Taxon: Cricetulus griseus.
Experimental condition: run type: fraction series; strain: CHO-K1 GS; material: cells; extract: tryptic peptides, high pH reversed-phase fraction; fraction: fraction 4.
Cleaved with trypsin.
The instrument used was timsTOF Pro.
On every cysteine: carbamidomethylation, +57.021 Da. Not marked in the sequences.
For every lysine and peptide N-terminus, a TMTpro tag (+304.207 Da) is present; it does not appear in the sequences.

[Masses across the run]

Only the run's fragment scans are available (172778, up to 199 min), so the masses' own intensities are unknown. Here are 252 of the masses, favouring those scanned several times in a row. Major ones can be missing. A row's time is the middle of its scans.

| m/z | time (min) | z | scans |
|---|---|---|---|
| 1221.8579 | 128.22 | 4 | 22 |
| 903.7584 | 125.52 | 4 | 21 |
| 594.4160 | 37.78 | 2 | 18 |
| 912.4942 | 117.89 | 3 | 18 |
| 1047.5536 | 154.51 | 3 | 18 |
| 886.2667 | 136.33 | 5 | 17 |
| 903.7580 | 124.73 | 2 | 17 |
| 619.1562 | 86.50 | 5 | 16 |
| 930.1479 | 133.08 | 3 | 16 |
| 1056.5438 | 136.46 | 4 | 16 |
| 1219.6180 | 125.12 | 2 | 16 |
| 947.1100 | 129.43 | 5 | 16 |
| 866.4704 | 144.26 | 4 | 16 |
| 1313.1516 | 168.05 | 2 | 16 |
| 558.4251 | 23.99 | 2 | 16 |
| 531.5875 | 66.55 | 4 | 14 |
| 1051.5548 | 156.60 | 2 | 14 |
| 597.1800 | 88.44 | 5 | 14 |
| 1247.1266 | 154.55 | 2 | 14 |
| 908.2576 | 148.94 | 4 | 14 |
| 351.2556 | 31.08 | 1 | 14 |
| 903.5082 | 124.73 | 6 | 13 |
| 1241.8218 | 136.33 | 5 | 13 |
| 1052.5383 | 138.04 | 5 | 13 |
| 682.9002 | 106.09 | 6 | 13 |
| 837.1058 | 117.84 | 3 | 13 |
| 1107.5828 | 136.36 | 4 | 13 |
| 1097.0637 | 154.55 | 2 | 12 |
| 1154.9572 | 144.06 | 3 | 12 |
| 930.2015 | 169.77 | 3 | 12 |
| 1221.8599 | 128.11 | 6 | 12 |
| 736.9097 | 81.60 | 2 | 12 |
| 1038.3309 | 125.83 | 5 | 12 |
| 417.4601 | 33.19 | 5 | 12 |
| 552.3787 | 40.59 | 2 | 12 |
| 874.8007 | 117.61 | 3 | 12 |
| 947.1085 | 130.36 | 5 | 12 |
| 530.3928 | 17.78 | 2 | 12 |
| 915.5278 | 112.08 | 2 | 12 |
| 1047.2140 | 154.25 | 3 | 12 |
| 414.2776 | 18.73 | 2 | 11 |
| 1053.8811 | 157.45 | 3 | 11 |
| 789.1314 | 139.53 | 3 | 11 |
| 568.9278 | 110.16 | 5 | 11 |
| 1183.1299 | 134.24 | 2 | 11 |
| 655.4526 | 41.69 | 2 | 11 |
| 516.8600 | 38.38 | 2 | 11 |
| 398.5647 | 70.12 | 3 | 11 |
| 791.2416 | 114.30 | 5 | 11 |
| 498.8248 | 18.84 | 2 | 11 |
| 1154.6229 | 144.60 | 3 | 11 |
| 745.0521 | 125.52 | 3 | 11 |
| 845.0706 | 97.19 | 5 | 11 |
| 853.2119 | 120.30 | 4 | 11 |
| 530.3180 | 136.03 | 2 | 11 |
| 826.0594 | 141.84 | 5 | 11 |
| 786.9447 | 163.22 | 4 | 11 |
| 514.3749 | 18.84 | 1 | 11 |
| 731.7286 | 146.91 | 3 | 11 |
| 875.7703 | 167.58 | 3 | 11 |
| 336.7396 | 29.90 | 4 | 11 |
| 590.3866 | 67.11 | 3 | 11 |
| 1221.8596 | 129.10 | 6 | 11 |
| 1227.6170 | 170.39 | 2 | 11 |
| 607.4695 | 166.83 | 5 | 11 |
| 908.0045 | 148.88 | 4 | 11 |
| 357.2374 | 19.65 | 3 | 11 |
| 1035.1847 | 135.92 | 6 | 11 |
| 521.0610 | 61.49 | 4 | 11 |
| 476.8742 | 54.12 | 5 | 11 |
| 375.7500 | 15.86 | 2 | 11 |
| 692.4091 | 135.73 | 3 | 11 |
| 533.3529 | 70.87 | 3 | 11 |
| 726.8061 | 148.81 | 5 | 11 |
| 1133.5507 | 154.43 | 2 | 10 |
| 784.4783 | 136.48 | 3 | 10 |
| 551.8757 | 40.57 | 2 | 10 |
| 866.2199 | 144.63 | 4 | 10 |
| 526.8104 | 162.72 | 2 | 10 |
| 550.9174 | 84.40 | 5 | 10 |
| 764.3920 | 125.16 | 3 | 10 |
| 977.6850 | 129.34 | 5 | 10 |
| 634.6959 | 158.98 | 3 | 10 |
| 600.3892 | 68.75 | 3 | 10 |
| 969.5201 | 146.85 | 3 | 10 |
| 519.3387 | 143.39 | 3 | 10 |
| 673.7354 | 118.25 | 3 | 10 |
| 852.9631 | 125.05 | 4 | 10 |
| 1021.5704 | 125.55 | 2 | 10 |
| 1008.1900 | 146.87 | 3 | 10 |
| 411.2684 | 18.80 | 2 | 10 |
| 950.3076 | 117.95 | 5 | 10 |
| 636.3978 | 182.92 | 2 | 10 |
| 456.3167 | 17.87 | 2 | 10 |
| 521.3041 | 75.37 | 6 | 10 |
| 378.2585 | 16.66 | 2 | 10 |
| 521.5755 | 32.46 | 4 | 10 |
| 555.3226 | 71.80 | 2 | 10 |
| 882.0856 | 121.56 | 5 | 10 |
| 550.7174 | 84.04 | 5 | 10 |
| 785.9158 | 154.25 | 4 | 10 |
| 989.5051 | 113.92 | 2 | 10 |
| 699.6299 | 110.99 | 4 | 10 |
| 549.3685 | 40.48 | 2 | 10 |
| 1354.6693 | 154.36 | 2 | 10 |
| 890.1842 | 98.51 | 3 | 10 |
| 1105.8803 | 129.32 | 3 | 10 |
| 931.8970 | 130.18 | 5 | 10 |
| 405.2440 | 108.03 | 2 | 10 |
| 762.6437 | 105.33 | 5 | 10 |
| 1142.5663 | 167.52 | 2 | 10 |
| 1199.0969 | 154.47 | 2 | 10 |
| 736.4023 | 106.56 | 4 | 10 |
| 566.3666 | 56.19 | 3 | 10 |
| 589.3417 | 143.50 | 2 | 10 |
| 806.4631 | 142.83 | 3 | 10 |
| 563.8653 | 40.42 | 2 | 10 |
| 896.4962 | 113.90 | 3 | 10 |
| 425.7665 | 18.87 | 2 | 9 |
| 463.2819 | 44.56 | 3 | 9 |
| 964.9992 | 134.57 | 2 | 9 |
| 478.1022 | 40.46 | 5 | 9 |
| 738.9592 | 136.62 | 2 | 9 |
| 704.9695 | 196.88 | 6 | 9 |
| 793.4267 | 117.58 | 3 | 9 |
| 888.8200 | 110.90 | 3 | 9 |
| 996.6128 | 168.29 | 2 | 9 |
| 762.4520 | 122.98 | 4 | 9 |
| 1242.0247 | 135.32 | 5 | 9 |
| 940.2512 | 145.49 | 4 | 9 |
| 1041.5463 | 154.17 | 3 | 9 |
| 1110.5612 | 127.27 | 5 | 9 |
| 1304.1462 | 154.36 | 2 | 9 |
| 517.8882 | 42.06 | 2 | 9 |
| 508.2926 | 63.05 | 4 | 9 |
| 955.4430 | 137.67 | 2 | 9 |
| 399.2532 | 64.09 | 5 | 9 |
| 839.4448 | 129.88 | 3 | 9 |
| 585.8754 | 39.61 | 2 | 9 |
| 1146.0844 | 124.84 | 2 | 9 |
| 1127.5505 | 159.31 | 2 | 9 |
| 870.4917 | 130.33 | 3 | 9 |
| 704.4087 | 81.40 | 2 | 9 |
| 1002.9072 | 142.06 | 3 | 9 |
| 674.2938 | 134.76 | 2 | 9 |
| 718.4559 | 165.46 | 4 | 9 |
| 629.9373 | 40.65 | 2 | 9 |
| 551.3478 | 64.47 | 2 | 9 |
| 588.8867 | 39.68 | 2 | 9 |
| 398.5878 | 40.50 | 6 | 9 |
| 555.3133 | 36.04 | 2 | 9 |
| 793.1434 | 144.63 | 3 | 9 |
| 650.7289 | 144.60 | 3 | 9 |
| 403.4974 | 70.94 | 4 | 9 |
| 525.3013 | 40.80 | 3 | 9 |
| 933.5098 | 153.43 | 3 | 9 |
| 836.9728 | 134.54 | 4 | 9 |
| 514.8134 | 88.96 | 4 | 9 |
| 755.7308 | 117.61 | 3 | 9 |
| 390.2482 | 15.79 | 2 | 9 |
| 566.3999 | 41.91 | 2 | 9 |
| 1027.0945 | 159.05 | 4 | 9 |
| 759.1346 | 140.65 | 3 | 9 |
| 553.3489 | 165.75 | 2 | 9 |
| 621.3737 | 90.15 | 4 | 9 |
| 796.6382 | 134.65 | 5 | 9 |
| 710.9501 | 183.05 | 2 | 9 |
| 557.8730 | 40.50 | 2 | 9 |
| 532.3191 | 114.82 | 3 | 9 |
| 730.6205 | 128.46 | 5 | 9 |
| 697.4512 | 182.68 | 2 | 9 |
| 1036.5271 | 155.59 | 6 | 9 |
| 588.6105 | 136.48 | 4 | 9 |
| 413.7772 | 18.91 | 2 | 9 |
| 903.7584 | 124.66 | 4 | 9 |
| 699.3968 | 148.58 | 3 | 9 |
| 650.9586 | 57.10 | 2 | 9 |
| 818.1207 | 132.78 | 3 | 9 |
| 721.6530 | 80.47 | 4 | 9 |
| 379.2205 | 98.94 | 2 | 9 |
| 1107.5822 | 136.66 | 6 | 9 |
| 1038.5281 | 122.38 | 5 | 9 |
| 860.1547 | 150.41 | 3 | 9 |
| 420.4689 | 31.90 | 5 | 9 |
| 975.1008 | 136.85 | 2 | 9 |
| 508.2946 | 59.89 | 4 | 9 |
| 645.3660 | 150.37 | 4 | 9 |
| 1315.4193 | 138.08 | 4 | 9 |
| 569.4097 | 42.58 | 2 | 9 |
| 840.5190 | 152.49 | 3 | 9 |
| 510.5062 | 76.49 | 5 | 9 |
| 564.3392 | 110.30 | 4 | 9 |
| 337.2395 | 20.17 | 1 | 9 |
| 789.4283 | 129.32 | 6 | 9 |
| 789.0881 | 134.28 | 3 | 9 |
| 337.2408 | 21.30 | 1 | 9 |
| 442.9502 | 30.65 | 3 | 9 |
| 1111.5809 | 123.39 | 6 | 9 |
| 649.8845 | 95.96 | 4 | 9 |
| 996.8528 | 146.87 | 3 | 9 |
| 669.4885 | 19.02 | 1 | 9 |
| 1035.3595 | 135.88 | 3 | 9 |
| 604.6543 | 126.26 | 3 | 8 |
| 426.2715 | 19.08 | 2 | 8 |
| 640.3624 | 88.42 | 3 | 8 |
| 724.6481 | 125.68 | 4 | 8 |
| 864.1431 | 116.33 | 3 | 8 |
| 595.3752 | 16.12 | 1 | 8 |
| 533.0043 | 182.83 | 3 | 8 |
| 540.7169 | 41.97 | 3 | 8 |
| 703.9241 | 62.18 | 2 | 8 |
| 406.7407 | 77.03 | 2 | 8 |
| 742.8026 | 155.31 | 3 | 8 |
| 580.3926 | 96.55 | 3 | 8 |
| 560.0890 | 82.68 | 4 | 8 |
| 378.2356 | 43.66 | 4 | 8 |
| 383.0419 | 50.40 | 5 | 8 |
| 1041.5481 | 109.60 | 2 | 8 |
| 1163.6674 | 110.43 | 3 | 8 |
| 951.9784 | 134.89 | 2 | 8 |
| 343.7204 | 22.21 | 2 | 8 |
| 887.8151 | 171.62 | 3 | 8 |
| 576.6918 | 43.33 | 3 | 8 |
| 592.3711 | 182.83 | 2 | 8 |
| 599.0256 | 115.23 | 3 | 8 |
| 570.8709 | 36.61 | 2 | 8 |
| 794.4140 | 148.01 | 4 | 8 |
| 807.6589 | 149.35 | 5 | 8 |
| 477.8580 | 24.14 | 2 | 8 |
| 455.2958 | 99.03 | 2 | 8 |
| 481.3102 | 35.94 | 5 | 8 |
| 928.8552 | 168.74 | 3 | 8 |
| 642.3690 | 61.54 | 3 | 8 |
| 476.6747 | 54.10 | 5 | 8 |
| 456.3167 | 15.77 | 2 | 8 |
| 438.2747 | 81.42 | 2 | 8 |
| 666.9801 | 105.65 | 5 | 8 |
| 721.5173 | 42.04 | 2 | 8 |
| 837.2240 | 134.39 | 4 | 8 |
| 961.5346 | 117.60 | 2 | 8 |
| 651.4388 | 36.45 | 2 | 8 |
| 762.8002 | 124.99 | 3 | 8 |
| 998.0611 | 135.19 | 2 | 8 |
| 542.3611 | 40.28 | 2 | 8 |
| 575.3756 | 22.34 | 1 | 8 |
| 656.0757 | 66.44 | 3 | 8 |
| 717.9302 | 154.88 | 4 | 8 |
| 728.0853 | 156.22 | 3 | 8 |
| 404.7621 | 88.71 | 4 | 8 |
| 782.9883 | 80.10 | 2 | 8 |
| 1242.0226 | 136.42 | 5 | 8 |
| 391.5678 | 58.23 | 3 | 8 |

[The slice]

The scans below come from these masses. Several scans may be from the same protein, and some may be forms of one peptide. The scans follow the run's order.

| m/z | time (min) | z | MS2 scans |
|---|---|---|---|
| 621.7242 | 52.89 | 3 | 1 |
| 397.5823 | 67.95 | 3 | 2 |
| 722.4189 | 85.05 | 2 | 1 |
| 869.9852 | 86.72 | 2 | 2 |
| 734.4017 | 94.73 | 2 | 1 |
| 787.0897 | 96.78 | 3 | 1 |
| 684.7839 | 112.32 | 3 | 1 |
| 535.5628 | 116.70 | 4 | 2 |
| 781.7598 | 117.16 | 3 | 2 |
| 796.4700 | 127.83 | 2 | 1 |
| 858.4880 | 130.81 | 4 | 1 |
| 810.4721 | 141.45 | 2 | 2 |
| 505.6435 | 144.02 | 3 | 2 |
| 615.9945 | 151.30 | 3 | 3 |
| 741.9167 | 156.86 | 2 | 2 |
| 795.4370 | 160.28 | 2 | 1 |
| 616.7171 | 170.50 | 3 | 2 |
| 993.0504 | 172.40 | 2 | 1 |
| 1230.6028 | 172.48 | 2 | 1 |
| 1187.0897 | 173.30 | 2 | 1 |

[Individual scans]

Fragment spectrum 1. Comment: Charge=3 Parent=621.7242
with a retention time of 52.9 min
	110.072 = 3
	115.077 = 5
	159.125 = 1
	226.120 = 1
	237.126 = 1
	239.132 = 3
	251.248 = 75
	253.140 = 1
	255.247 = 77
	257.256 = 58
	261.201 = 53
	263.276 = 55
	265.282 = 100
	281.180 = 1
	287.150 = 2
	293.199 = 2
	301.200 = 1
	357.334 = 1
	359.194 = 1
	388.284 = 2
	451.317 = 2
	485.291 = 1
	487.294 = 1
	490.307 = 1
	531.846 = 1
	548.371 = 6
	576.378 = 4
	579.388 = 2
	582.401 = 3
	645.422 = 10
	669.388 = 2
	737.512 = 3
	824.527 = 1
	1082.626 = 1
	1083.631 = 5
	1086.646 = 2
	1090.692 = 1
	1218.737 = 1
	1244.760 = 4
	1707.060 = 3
ID: KPQQQPPK, 90%
Assignments: 645.422 is y3+, 548.371 is y2+, 737.512 is b1+, 451.317 is y1+, 1218.737 is b5+

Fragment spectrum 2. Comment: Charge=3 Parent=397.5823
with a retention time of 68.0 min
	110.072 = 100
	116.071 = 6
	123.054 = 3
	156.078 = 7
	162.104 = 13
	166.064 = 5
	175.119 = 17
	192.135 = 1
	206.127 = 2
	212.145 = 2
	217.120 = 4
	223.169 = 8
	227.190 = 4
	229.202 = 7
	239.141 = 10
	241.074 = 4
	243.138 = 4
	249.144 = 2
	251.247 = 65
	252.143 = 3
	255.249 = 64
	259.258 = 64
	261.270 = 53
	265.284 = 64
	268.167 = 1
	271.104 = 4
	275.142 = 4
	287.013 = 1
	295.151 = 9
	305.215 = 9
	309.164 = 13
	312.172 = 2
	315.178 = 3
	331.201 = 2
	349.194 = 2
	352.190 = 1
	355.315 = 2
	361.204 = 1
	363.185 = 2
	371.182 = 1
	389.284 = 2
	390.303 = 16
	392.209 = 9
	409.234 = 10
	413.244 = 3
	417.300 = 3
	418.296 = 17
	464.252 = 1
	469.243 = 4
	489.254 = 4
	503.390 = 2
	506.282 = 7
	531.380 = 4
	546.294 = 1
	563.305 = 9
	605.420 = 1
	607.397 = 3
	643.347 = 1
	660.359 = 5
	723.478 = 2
ID: LLPGPPHR, 99%
Assignments: 110.072 is Imm-H, 175.119 is y1+, 418.296 is b1+, 390.303 is a1+, 409.234 is y3+, 295.151 is y2-NH3+, 305.215 is intact tag, 392.209 is y3-NH3+, 563.305 is y5+, 506.282 is y4+, 660.359 is y6+, 489.254 is y4-NH3+, 531.380 is b2+, 312.172 is y2+, 503.390 is a2+, 268.167 is int(LPG)

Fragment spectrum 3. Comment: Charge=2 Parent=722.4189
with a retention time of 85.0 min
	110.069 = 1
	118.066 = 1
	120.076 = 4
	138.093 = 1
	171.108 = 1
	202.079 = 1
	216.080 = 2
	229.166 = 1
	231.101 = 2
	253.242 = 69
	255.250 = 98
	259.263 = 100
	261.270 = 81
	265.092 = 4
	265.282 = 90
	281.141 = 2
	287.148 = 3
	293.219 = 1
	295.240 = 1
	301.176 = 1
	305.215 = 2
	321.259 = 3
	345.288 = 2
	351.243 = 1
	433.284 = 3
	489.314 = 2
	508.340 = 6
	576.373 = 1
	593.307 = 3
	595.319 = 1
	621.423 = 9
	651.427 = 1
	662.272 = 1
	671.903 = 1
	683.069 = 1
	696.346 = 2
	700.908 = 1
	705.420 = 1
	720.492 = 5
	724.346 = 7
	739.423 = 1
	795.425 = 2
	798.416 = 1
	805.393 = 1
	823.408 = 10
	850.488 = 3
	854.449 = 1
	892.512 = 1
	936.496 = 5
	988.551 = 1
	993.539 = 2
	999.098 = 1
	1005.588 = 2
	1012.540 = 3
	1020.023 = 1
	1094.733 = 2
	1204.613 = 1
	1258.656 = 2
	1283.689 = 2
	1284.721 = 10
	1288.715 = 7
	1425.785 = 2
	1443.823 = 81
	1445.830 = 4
ID: no reliable match

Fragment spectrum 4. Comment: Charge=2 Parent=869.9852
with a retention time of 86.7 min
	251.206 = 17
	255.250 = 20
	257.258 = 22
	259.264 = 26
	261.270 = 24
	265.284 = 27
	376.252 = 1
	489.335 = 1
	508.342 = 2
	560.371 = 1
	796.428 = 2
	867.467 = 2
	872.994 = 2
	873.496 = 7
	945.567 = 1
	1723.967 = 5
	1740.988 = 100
ID: unidentified

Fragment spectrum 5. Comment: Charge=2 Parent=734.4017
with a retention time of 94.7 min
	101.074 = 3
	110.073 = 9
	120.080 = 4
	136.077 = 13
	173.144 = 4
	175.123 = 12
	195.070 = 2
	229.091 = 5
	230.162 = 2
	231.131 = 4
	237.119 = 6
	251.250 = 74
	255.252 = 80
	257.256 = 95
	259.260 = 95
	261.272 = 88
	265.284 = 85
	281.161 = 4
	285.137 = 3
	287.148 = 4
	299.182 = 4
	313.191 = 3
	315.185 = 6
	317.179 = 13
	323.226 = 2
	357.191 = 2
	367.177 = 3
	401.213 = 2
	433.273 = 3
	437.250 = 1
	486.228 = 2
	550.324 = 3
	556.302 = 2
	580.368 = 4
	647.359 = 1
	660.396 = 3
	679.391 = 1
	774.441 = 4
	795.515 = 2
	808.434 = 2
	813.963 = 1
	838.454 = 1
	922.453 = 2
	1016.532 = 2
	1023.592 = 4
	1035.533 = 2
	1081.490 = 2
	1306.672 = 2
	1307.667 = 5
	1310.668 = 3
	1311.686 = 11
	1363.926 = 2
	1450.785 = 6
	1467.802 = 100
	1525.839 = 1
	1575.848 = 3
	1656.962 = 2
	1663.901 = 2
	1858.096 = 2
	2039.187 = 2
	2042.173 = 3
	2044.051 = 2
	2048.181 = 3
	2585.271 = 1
ID: QLNNWAVYR, 90%
Assignments: 1467.802 is prec+, 136.077 is Imm-Y, 774.441 is b4+, 660.396 is b3+, 433.273 is b1+, 1035.533 is y8+, 922.453 is y7+, 437.250 is y3+

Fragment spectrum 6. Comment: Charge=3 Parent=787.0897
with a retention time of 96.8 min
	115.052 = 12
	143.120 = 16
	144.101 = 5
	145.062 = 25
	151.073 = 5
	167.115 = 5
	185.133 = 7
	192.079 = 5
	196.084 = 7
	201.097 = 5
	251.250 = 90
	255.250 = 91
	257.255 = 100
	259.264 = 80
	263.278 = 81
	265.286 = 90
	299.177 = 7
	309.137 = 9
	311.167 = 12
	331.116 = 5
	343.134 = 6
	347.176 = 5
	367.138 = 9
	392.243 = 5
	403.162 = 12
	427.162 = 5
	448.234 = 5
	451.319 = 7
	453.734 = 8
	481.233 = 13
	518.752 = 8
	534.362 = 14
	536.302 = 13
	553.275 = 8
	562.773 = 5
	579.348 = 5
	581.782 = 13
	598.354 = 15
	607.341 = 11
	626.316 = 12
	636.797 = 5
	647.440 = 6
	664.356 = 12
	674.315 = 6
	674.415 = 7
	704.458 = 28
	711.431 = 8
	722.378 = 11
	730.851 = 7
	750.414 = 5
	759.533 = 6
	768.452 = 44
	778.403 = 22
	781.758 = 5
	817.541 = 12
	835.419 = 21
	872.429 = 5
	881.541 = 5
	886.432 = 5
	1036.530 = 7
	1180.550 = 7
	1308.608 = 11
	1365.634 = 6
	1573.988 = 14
ID: SSGAGGGGSGGSGAGGLIGLM(ox)K, 99%
Assignments: 768.452 is y4+, 704.458 is y4-CH4SO+, 778.403 is b7+, 835.419 is b8+, 598.354 is y2+, 536.302 is b3+, 817.541 is y5-CH4SO+, 664.356 is b5+, 1308.608 is b15+, 607.341 is b4+, 711.431 is y3+, 1180.550 is b13+, 451.319 is y1+, 647.440 is y3-CH4SO+, 1365.634 is b16+, 881.541 is y5+, 392.243 is b1+

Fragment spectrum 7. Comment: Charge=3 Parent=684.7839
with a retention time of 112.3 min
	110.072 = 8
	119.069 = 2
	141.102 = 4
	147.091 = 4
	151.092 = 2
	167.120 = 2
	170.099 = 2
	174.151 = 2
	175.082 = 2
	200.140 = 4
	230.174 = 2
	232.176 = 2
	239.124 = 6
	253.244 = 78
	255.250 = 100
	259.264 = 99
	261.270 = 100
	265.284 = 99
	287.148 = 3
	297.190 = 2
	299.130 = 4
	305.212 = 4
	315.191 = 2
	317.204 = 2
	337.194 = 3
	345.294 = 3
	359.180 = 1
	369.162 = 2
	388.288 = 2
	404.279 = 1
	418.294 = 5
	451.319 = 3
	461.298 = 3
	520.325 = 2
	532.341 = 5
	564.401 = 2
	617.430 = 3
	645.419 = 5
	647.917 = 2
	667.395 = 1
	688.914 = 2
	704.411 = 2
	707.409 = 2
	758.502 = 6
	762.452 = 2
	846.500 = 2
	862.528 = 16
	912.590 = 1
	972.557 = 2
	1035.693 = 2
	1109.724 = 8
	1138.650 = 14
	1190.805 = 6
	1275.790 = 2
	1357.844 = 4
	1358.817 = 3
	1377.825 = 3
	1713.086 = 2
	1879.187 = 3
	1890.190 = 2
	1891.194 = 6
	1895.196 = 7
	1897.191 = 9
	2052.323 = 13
ID: INLIKPSNLK, 90%
Assignments: 862.528 is y5+, 2052.323 is prec+, 758.502 is b4+, 1190.805 is b5+, 645.419 is b3+, 418.294 is b1+, 532.341 is b2+, 305.212 is intact tag, 1357.844 is b7-NH3+, 451.319 is y1+, 617.430 is a3+, 564.401 is y2+, 647.917 is y6++

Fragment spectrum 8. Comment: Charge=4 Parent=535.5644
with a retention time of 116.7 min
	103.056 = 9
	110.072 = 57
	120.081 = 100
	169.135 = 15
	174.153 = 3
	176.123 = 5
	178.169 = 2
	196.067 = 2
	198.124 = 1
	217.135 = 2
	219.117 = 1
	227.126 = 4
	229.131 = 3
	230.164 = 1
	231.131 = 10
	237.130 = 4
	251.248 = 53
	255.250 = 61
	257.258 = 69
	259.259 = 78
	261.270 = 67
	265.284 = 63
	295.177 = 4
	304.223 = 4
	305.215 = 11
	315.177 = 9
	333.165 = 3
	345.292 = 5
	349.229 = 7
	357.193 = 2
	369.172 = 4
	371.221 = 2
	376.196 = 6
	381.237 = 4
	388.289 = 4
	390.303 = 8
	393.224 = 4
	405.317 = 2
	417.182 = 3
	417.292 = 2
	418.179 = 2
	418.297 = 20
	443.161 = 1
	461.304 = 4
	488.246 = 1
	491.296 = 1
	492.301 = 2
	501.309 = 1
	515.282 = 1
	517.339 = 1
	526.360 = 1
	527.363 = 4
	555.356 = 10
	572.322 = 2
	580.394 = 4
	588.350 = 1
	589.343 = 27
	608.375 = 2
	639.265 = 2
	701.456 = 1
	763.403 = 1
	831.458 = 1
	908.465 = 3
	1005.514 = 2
ID: LHFKPFGDPVFAR, 99%
Assignments: 120.081 is Imm-F, 110.072 is Imm-H, 589.343 is y5+, 418.297 is b1+, 305.215 is intact tag, 555.356 is b2+, 390.303 is a1+, 376.196 is y3-NH3+, 393.224 is y3+, 295.177 is y5++, 527.363 is a2+, 908.465 is y8+, 229.131 is y2-NH3+, 572.322 is y5-NH3+, 1005.514 is y9+, 492.301 is y4+

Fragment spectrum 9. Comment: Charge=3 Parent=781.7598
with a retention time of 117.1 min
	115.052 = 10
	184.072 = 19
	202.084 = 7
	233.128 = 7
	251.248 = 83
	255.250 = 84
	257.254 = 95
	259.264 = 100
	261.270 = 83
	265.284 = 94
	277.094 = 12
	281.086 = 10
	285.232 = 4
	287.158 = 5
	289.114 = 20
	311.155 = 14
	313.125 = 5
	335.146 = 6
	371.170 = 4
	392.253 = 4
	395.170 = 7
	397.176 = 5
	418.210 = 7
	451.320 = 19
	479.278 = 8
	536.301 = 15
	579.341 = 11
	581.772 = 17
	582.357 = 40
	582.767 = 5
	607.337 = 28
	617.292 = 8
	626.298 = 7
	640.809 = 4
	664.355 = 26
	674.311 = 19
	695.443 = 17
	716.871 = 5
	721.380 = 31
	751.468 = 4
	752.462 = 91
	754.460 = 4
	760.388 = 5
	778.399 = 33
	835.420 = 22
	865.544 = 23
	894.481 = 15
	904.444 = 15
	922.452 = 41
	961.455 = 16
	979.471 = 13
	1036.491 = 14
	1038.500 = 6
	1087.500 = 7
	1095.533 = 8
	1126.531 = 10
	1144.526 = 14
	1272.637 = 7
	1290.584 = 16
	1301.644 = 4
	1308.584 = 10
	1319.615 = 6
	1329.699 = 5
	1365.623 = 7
Compared with scan 6, this peptide measures about 15.99 Da lighter. Shared peaks include that scan's b3+, b4+, b5+, b7+, b8+, b15+, b16+ and y1+. Moved by the same mass: that scan's y2+ to 582.357, y3+ to 695.443, y4+ to 752.462, y5+ to 865.544.
ID: SSGAGGGGSGGSGAGGLIGLMK, 99%
Assignments: 752.462 is y4+, 922.452 is b9+, 582.357 is y2+, 778.399 is b7+, 721.380 is b6+, 607.337 is b4+, 664.355 is b5+, 865.544 is y5+, 835.420 is b8+, 289.114 is int(SGGS), 451.320 is y1+, 695.443 is y3+, 961.455 is b10-H2O+, 1290.584 is b15-H2O+, 536.301 is b3+, 904.444 is b9-H2O+, 1036.491 is b11+, 979.471 is b10+, 579.341 is a4+, 1308.584 is b15+, 479.278 is b2+, 1365.623 is b16+, 760.388 is b7-H2O+

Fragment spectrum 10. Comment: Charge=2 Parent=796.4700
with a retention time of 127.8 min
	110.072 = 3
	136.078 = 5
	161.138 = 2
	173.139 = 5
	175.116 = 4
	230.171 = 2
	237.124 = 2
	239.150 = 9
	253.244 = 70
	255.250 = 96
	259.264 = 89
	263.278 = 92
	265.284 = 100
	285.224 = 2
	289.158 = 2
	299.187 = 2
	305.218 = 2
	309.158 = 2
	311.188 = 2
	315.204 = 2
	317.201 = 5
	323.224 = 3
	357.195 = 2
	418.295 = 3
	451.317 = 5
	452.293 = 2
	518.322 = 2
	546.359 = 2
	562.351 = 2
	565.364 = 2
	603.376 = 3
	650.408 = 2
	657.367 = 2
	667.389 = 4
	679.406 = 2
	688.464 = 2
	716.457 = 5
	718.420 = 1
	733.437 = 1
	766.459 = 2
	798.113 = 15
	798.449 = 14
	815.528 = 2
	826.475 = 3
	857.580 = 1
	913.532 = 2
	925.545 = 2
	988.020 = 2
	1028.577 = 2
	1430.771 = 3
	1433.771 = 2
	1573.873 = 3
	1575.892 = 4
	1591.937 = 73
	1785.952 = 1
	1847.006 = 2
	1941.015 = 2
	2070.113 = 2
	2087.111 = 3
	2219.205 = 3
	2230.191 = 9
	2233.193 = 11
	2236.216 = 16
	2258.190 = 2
ID: FINFVSEK, 60%
Assignments: 451.317 is y1+, 667.389 is y3+, 826.475 is b4+, 679.406 is b3+, 766.459 is y4+, 925.545 is b5+, 913.532 is y5+, 565.364 is b2+, 562.351 is y2-H2O+

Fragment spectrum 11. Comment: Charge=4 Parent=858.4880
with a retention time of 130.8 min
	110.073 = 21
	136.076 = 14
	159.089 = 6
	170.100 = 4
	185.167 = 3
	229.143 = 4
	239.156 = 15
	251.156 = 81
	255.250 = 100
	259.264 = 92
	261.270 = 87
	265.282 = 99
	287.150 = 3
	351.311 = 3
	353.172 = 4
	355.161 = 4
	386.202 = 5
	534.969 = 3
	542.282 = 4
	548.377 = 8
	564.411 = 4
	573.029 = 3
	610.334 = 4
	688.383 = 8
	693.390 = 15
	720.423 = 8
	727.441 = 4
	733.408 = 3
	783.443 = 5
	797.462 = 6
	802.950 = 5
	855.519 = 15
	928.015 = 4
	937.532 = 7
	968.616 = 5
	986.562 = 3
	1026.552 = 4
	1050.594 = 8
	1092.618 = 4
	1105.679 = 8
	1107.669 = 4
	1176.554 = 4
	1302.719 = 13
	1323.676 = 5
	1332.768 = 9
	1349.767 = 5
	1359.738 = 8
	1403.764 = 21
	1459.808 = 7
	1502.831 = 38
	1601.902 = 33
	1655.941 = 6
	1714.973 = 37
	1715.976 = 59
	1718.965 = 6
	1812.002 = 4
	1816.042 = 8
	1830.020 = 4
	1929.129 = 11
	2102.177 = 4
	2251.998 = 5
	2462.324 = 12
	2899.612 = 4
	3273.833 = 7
ID: DKDSFTTVVITGVQPEHIQYLK, 99%
Assignments: 1715.976 is prec++, 1502.831 is b8+, 1714.973 is b10+, 1601.902 is b9+, 110.073 is Imm-H, 1403.764 is b7+, 855.519 is y4+, 693.390 is b7-H2O++, 136.076 is Imm-Y, 1302.719 is b6+, 1929.129 is y14+, 1816.042 is b11+, 1050.594 is b14++, 1105.679 is y6+, 1459.808 is y9+, 386.202 is int(TGVQ), 968.616 is y5+, 928.015 is b12-H2O++, 355.161 is int(QPE), 1830.020 is y13+, 564.411 is y2+, 1812.002 is y13-H2O+, 986.562 is b13++

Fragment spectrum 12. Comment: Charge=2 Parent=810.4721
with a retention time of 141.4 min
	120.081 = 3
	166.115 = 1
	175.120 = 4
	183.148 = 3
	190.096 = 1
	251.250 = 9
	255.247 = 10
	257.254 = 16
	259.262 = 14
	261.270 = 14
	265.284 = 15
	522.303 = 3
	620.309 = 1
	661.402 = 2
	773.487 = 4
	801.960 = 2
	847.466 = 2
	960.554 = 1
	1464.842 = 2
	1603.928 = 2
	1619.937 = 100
ID: QQVLPLDSIFR, 90%
Assignments: 175.120 is y1+, 773.487 is b4+, 522.303 is y4+, 120.081 is Imm-F, 847.466 is y7+, 801.960 is prec-NH3++, 960.554 is y8+, 620.309 is y5-NH3+

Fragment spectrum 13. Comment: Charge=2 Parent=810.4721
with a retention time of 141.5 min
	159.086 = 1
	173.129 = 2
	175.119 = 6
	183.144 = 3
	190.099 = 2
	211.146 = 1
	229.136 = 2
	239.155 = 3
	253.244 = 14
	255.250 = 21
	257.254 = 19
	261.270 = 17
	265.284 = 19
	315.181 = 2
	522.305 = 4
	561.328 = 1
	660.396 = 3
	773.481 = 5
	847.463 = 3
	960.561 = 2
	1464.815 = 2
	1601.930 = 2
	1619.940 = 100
The same precursor as scan 12 and at about the same time. The peaks in common include scan 12's b4+, y1+, y4+, y7+ and y8+.
ID: QQVLPLDSIFR, 90%
Assignments: 1619.940 is prec+, 175.119 is y1+, 773.481 is b4+, 522.305 is y4+, 847.463 is y7+, 660.396 is b3+, 960.561 is y8+, 561.328 is b2+

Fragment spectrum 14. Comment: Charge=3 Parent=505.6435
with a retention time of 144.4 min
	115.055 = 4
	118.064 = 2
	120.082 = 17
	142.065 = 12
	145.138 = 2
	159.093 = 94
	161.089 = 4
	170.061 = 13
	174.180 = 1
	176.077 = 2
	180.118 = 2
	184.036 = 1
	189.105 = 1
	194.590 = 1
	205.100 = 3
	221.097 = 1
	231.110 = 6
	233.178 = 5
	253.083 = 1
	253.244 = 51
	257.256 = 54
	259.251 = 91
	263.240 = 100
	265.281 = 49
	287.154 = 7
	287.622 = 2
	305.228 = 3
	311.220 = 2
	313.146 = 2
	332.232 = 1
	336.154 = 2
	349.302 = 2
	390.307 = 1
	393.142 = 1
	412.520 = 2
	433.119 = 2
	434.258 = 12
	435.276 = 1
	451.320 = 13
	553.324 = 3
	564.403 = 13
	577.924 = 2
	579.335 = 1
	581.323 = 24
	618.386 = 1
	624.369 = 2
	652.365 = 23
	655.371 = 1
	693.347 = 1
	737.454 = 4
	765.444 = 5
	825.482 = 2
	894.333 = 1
ID: EFALWLK, 80%
Assignments: 159.093 is Imm-W, 581.323 is b2+, 652.365 is b3+, 120.082 is Imm-F, 564.403 is y2+, 451.320 is y1+, 434.258 is b1+, 765.444 is b4+, 737.454 is a4+, 553.324 is a2+, 624.369 is a3+

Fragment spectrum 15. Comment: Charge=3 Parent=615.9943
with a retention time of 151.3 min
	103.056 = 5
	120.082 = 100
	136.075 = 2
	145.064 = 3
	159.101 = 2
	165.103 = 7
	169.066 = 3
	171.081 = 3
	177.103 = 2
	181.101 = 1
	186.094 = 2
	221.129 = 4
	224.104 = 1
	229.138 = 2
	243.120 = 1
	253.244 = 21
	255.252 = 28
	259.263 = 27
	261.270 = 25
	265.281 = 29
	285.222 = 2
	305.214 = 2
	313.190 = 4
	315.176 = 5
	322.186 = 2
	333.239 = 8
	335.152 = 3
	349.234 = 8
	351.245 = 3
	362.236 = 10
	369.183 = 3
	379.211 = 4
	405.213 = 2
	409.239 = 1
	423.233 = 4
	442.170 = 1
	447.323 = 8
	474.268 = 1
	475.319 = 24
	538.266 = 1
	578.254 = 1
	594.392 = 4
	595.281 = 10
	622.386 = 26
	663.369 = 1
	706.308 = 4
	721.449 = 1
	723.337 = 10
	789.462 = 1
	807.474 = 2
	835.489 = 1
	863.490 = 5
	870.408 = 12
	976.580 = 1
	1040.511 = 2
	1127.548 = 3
ID: GIFPSGLFQGDTFR, 99%
Assignments: 120.082 is Imm-F, 622.386 is b3+, 475.319 is b2+, 870.408 is y7+, 723.337 is y6+, 595.281 is y5+, 362.236 is b1+, 447.323 is a2+, 863.490 is b6+, 423.233 is y3+, 594.392 is a3+, 706.308 is y6-NH3+, 1127.548 is y10+, 405.213 is int(SGLF), 1040.511 is y9+, 305.214 is intact tag, 322.186 is y2+, 538.266 is y4+, 578.254 is y5-NH3+, 976.580 is b7+

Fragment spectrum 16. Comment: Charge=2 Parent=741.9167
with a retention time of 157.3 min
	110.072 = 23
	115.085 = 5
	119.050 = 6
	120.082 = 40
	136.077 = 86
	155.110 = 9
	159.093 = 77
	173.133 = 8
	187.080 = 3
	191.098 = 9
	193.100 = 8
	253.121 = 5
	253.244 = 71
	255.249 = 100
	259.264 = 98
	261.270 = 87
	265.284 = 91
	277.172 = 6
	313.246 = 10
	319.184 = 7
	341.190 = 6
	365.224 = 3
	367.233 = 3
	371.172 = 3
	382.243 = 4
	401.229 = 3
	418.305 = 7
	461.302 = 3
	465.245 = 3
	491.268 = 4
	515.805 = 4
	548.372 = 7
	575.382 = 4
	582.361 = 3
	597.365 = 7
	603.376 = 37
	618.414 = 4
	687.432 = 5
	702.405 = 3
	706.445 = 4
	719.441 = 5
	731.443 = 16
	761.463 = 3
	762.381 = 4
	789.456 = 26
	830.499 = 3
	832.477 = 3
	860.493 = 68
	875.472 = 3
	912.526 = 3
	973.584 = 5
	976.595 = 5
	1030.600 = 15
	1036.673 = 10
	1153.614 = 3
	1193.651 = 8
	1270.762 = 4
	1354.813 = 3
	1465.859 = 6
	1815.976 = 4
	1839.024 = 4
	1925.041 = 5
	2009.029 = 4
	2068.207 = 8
ID: LGQWAIGYVTA, 99%
Assignments: 136.077 is Imm-Y, 159.093 is Imm-W, 860.493 is b5+, 603.376 is b3+, 789.456 is b4+, 1030.600 is b7+, 1193.651 is b8+, 973.584 is b6+, 575.382 is a3+, 761.463 is a4+

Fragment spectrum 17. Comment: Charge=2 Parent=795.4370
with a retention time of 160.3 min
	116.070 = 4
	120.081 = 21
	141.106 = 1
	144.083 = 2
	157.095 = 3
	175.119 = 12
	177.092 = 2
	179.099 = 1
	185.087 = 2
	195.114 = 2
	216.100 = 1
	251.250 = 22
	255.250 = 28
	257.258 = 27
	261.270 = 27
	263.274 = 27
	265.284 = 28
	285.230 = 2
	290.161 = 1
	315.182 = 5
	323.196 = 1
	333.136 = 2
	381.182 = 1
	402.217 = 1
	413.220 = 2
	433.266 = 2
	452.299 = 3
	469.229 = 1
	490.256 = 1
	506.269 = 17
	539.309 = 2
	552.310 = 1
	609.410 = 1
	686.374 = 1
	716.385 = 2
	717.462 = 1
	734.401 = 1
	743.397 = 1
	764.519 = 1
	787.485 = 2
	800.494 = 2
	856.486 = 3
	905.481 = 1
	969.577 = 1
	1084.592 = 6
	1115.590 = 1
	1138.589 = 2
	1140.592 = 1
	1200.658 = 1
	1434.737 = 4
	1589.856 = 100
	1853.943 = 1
ID: FSFGLLDSPFR, 99%
Assignments: 1589.856 is prec+, 120.081 is Imm-F, 506.269 is y4+, 175.119 is y1+, 1084.592 is b7+, 856.486 is b5+, 716.385 is y6-H2O+, 539.309 is b2+, 1138.589 is y10+, 743.397 is b4+, 969.577 is b6+, 402.217 is y3-NH3+, 686.374 is b3+

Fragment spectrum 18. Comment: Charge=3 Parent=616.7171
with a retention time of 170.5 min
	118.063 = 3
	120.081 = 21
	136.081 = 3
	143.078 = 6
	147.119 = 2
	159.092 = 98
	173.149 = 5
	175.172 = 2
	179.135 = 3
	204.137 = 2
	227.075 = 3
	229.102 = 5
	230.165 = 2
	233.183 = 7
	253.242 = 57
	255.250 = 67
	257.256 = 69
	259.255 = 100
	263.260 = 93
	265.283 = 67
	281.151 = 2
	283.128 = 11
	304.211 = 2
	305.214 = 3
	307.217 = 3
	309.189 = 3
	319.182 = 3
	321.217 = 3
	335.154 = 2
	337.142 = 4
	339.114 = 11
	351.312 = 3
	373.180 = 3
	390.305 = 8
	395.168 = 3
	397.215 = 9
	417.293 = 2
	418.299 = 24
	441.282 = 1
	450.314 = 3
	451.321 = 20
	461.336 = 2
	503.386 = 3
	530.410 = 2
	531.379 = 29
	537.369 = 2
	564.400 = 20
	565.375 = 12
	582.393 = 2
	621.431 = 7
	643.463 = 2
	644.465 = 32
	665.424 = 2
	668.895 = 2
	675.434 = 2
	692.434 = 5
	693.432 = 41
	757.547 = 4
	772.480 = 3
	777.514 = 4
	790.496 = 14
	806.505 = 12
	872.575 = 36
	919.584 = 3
ID: LLLIDWPELK, 99%
Assignments: 159.092 is Imm-W, 872.575 is b5+, 644.465 is b3+, 531.379 is b2+, 418.299 is b1+, 451.321 is y1+, 564.400 is y2+, 790.496 is y4+, 390.305 is a1+, 757.547 is b4+, 503.386 is a2+, 772.480 is y4-H2O+, 305.214 is intact tag, 675.434 is y3-H2O+

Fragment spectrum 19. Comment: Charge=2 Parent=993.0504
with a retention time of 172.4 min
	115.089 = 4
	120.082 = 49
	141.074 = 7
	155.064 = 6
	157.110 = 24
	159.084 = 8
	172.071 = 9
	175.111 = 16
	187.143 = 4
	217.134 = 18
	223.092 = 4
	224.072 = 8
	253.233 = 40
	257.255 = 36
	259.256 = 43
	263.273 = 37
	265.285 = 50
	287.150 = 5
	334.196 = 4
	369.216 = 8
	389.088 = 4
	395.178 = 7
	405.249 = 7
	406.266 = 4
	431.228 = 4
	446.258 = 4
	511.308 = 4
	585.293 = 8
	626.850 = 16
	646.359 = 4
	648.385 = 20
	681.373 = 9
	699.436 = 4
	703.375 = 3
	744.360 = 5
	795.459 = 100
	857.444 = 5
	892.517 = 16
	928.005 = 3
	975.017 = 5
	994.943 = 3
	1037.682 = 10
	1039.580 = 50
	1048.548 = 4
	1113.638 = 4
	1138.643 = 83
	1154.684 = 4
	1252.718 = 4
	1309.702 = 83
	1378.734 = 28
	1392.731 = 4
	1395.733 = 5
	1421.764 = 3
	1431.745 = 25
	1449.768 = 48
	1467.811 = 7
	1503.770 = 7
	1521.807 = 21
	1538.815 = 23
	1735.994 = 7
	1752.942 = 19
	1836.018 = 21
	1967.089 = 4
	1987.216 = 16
ID: TLEFPFVNGSAAITTL, 99%
Assignments: 795.459 is b4+, 1138.643 is b7+, 1309.702 is b9+, 1039.580 is b6+, 120.082 is Imm-F, 1449.768 is b11-H2O+, 1378.734 is b10-H2O+, 1538.815 is b12+, 1521.807 is b12-NH3+, 1836.018 is b15-H2O+, 648.385 is b3+, 1752.942 is b14+, 892.517 is b5+, 172.071 is int(NG), 334.196 is y3+, 406.266 is b1+

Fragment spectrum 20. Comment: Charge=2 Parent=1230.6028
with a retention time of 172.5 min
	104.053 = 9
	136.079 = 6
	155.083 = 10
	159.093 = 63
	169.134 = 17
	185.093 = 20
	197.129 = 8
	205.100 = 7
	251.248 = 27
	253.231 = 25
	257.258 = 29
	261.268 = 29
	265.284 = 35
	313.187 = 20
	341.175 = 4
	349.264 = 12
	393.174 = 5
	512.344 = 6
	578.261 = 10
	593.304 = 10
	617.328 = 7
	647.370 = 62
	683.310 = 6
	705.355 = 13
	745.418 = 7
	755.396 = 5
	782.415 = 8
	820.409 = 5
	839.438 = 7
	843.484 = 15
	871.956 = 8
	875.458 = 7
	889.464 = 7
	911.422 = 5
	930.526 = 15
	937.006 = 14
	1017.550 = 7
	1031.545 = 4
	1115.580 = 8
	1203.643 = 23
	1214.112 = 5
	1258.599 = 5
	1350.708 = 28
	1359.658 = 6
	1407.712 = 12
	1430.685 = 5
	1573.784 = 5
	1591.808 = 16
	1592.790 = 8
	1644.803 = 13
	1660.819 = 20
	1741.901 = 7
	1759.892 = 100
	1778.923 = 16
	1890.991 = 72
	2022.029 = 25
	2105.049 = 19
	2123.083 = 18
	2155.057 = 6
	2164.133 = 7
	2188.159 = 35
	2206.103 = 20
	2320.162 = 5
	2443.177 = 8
ID: NVEPVSSWFGPSSVLMTTMS, 99%
Assignments: 1759.892 is b14-H2O+, 1890.991 is b15+, 159.093 is Imm-W, 647.370 is b3+, 1350.708 is b9+, 2022.029 is b16+, 1203.643 is b8+, 1660.819 is b13-H2O+, 185.093 is int(PS), 2206.103 is b18-H2O+, 2105.049 is b17-H2O+, 2123.083 is b17+, 169.134 is int(PV-CO), 1591.808 is b12+, 843.484 is b5+, 930.526 is b6+, 1407.712 is b10+, 155.083 is int(GP), 104.053 is Imm-M, 197.129 is int(PV), 1017.550 is b7+, 683.310 is y6+, 1573.784 is b12-H2O+

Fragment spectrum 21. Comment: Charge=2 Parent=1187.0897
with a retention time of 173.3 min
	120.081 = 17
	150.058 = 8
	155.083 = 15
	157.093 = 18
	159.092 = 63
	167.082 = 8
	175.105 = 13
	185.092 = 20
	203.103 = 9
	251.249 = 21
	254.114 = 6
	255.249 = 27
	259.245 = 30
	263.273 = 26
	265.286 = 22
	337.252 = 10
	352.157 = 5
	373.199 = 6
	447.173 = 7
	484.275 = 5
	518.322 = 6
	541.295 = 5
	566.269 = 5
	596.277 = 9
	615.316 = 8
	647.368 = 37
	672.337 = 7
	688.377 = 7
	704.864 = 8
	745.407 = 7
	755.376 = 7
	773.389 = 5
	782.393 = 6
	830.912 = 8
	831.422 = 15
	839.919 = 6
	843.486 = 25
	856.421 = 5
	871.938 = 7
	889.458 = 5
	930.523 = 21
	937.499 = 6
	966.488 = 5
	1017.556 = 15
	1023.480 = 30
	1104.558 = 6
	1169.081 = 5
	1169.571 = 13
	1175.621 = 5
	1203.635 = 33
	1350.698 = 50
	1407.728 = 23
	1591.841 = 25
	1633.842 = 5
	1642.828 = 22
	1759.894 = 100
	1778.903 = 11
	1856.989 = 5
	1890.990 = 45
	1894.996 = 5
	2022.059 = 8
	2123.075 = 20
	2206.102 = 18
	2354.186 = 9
Relative to scan 20, the neutral mass is about 87.03 Da lighter. The peaks in common include that scan's b6+, b7+, b8+, b9+, b10+, b15+, b16+ and b17+. Shifted by that mass: scan 20's y6+ to 596.277 (y5+ here).
ID: NVEPVSSWFGPSSVLMTTM, 99%
Assignments: 1759.894 is b14-H2O+, 159.092 is Imm-W, 1350.698 is b9+, 1890.990 is b15+, 647.368 is b3+, 1203.635 is b8+, 1023.480 is y10+, 843.486 is b5+, 1407.728 is b10+, 930.523 is b6+, 2123.075 is b17+, 185.092 is int(PS), 2206.102 is b18-H2O+, 120.081 is Imm-F, 155.083 is int(GP), 1017.556 is b7+, 203.103 is int(TT), 596.277 is y5+, 167.082 is int(PS-H2O), 615.316 is int(PSSVLM), 2022.059 is b16+, 150.058 is y1+, 782.393 is y7+, 518.322 is b2+, 352.157 is y3+, 484.275 is int(PSSVL)

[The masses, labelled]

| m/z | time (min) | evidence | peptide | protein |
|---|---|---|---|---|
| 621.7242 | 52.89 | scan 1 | KPQQQPPK | Tmx1 |
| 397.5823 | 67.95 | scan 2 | LLPGPPHR | Smchd1 |
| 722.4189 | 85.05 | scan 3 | unlabelled | - |
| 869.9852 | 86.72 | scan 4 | unlabelled | - |
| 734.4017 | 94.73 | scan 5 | QLNNWAVYR | Smchd1 |
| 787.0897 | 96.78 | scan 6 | SSGAGGGGSGGSGAGGLIGLM(ox)K | Cbl |
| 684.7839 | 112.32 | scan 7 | INLIKPSNLK | Smchd1 |
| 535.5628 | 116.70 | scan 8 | LHFKPFGDPVFAR | Smchd1 |
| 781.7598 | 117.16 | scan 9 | SSGAGGGGSGGSGAGGLIGLMK | Cbl |
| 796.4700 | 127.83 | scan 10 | FINFVSEK (uncertain) | Tmx1, if the peptide is right |
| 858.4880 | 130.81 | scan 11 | DKDSFTTVVITGVQPEHIQYLK | Smchd1 |
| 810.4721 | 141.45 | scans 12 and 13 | QQVLPLDSIFR | Smchd1 |
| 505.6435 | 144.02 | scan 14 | EFALWLK (uncertain) | Smchd1, if the peptide is right |
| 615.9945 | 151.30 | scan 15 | GIFPSGLFQGDTFR | Cbl |
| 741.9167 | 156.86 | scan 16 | LGQWAIGYVTA | Cbl |
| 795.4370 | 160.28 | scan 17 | FSFGLLDSPFR | Smchd1 |
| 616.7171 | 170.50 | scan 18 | LLLIDWPELK | Smchd1 |
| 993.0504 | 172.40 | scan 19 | TLEFPFVNGSAAITTL | Smchd1 |
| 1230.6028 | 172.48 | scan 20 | NVEPVSSWFGPSSVLMTTMS | Tmx1 |
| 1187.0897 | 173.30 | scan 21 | NVEPVSSWFGPSSVLMTTM | Tmx1 |

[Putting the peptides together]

- Scans 1, 20 and 21: 3 peptides of Thioredoxin-related transmembrane protein 1 (Tmx1, G3ILB1). These scans cover residues 134-153 and 213-220 of its 278 residues. Scan 10 may belong here too.
- Scans 2, 5, 7, 8, 11, 12, 13, 17, 18 and 19: 9 peptides of Structural maintenance of chromosomes flexible hinge domain-containing protein 1 (Smchd1, A0A9J7F898). These scans cover residues 190-198, 312-333, 823-833, 919-926, 1254-1263, 1297-1306, 1557-1572, 1768-1778 and 1796-1808 of its 2003 residues. Scan 14 may belong here too.
- Scans 6, 9, 15 and 16: 3 peptides of E3 ubiquitin-protein ligase CBL (Cbl, A0A8C2QLG7). These scans cover residues 8-29, 165-178 and 298-308 of its 913 residues.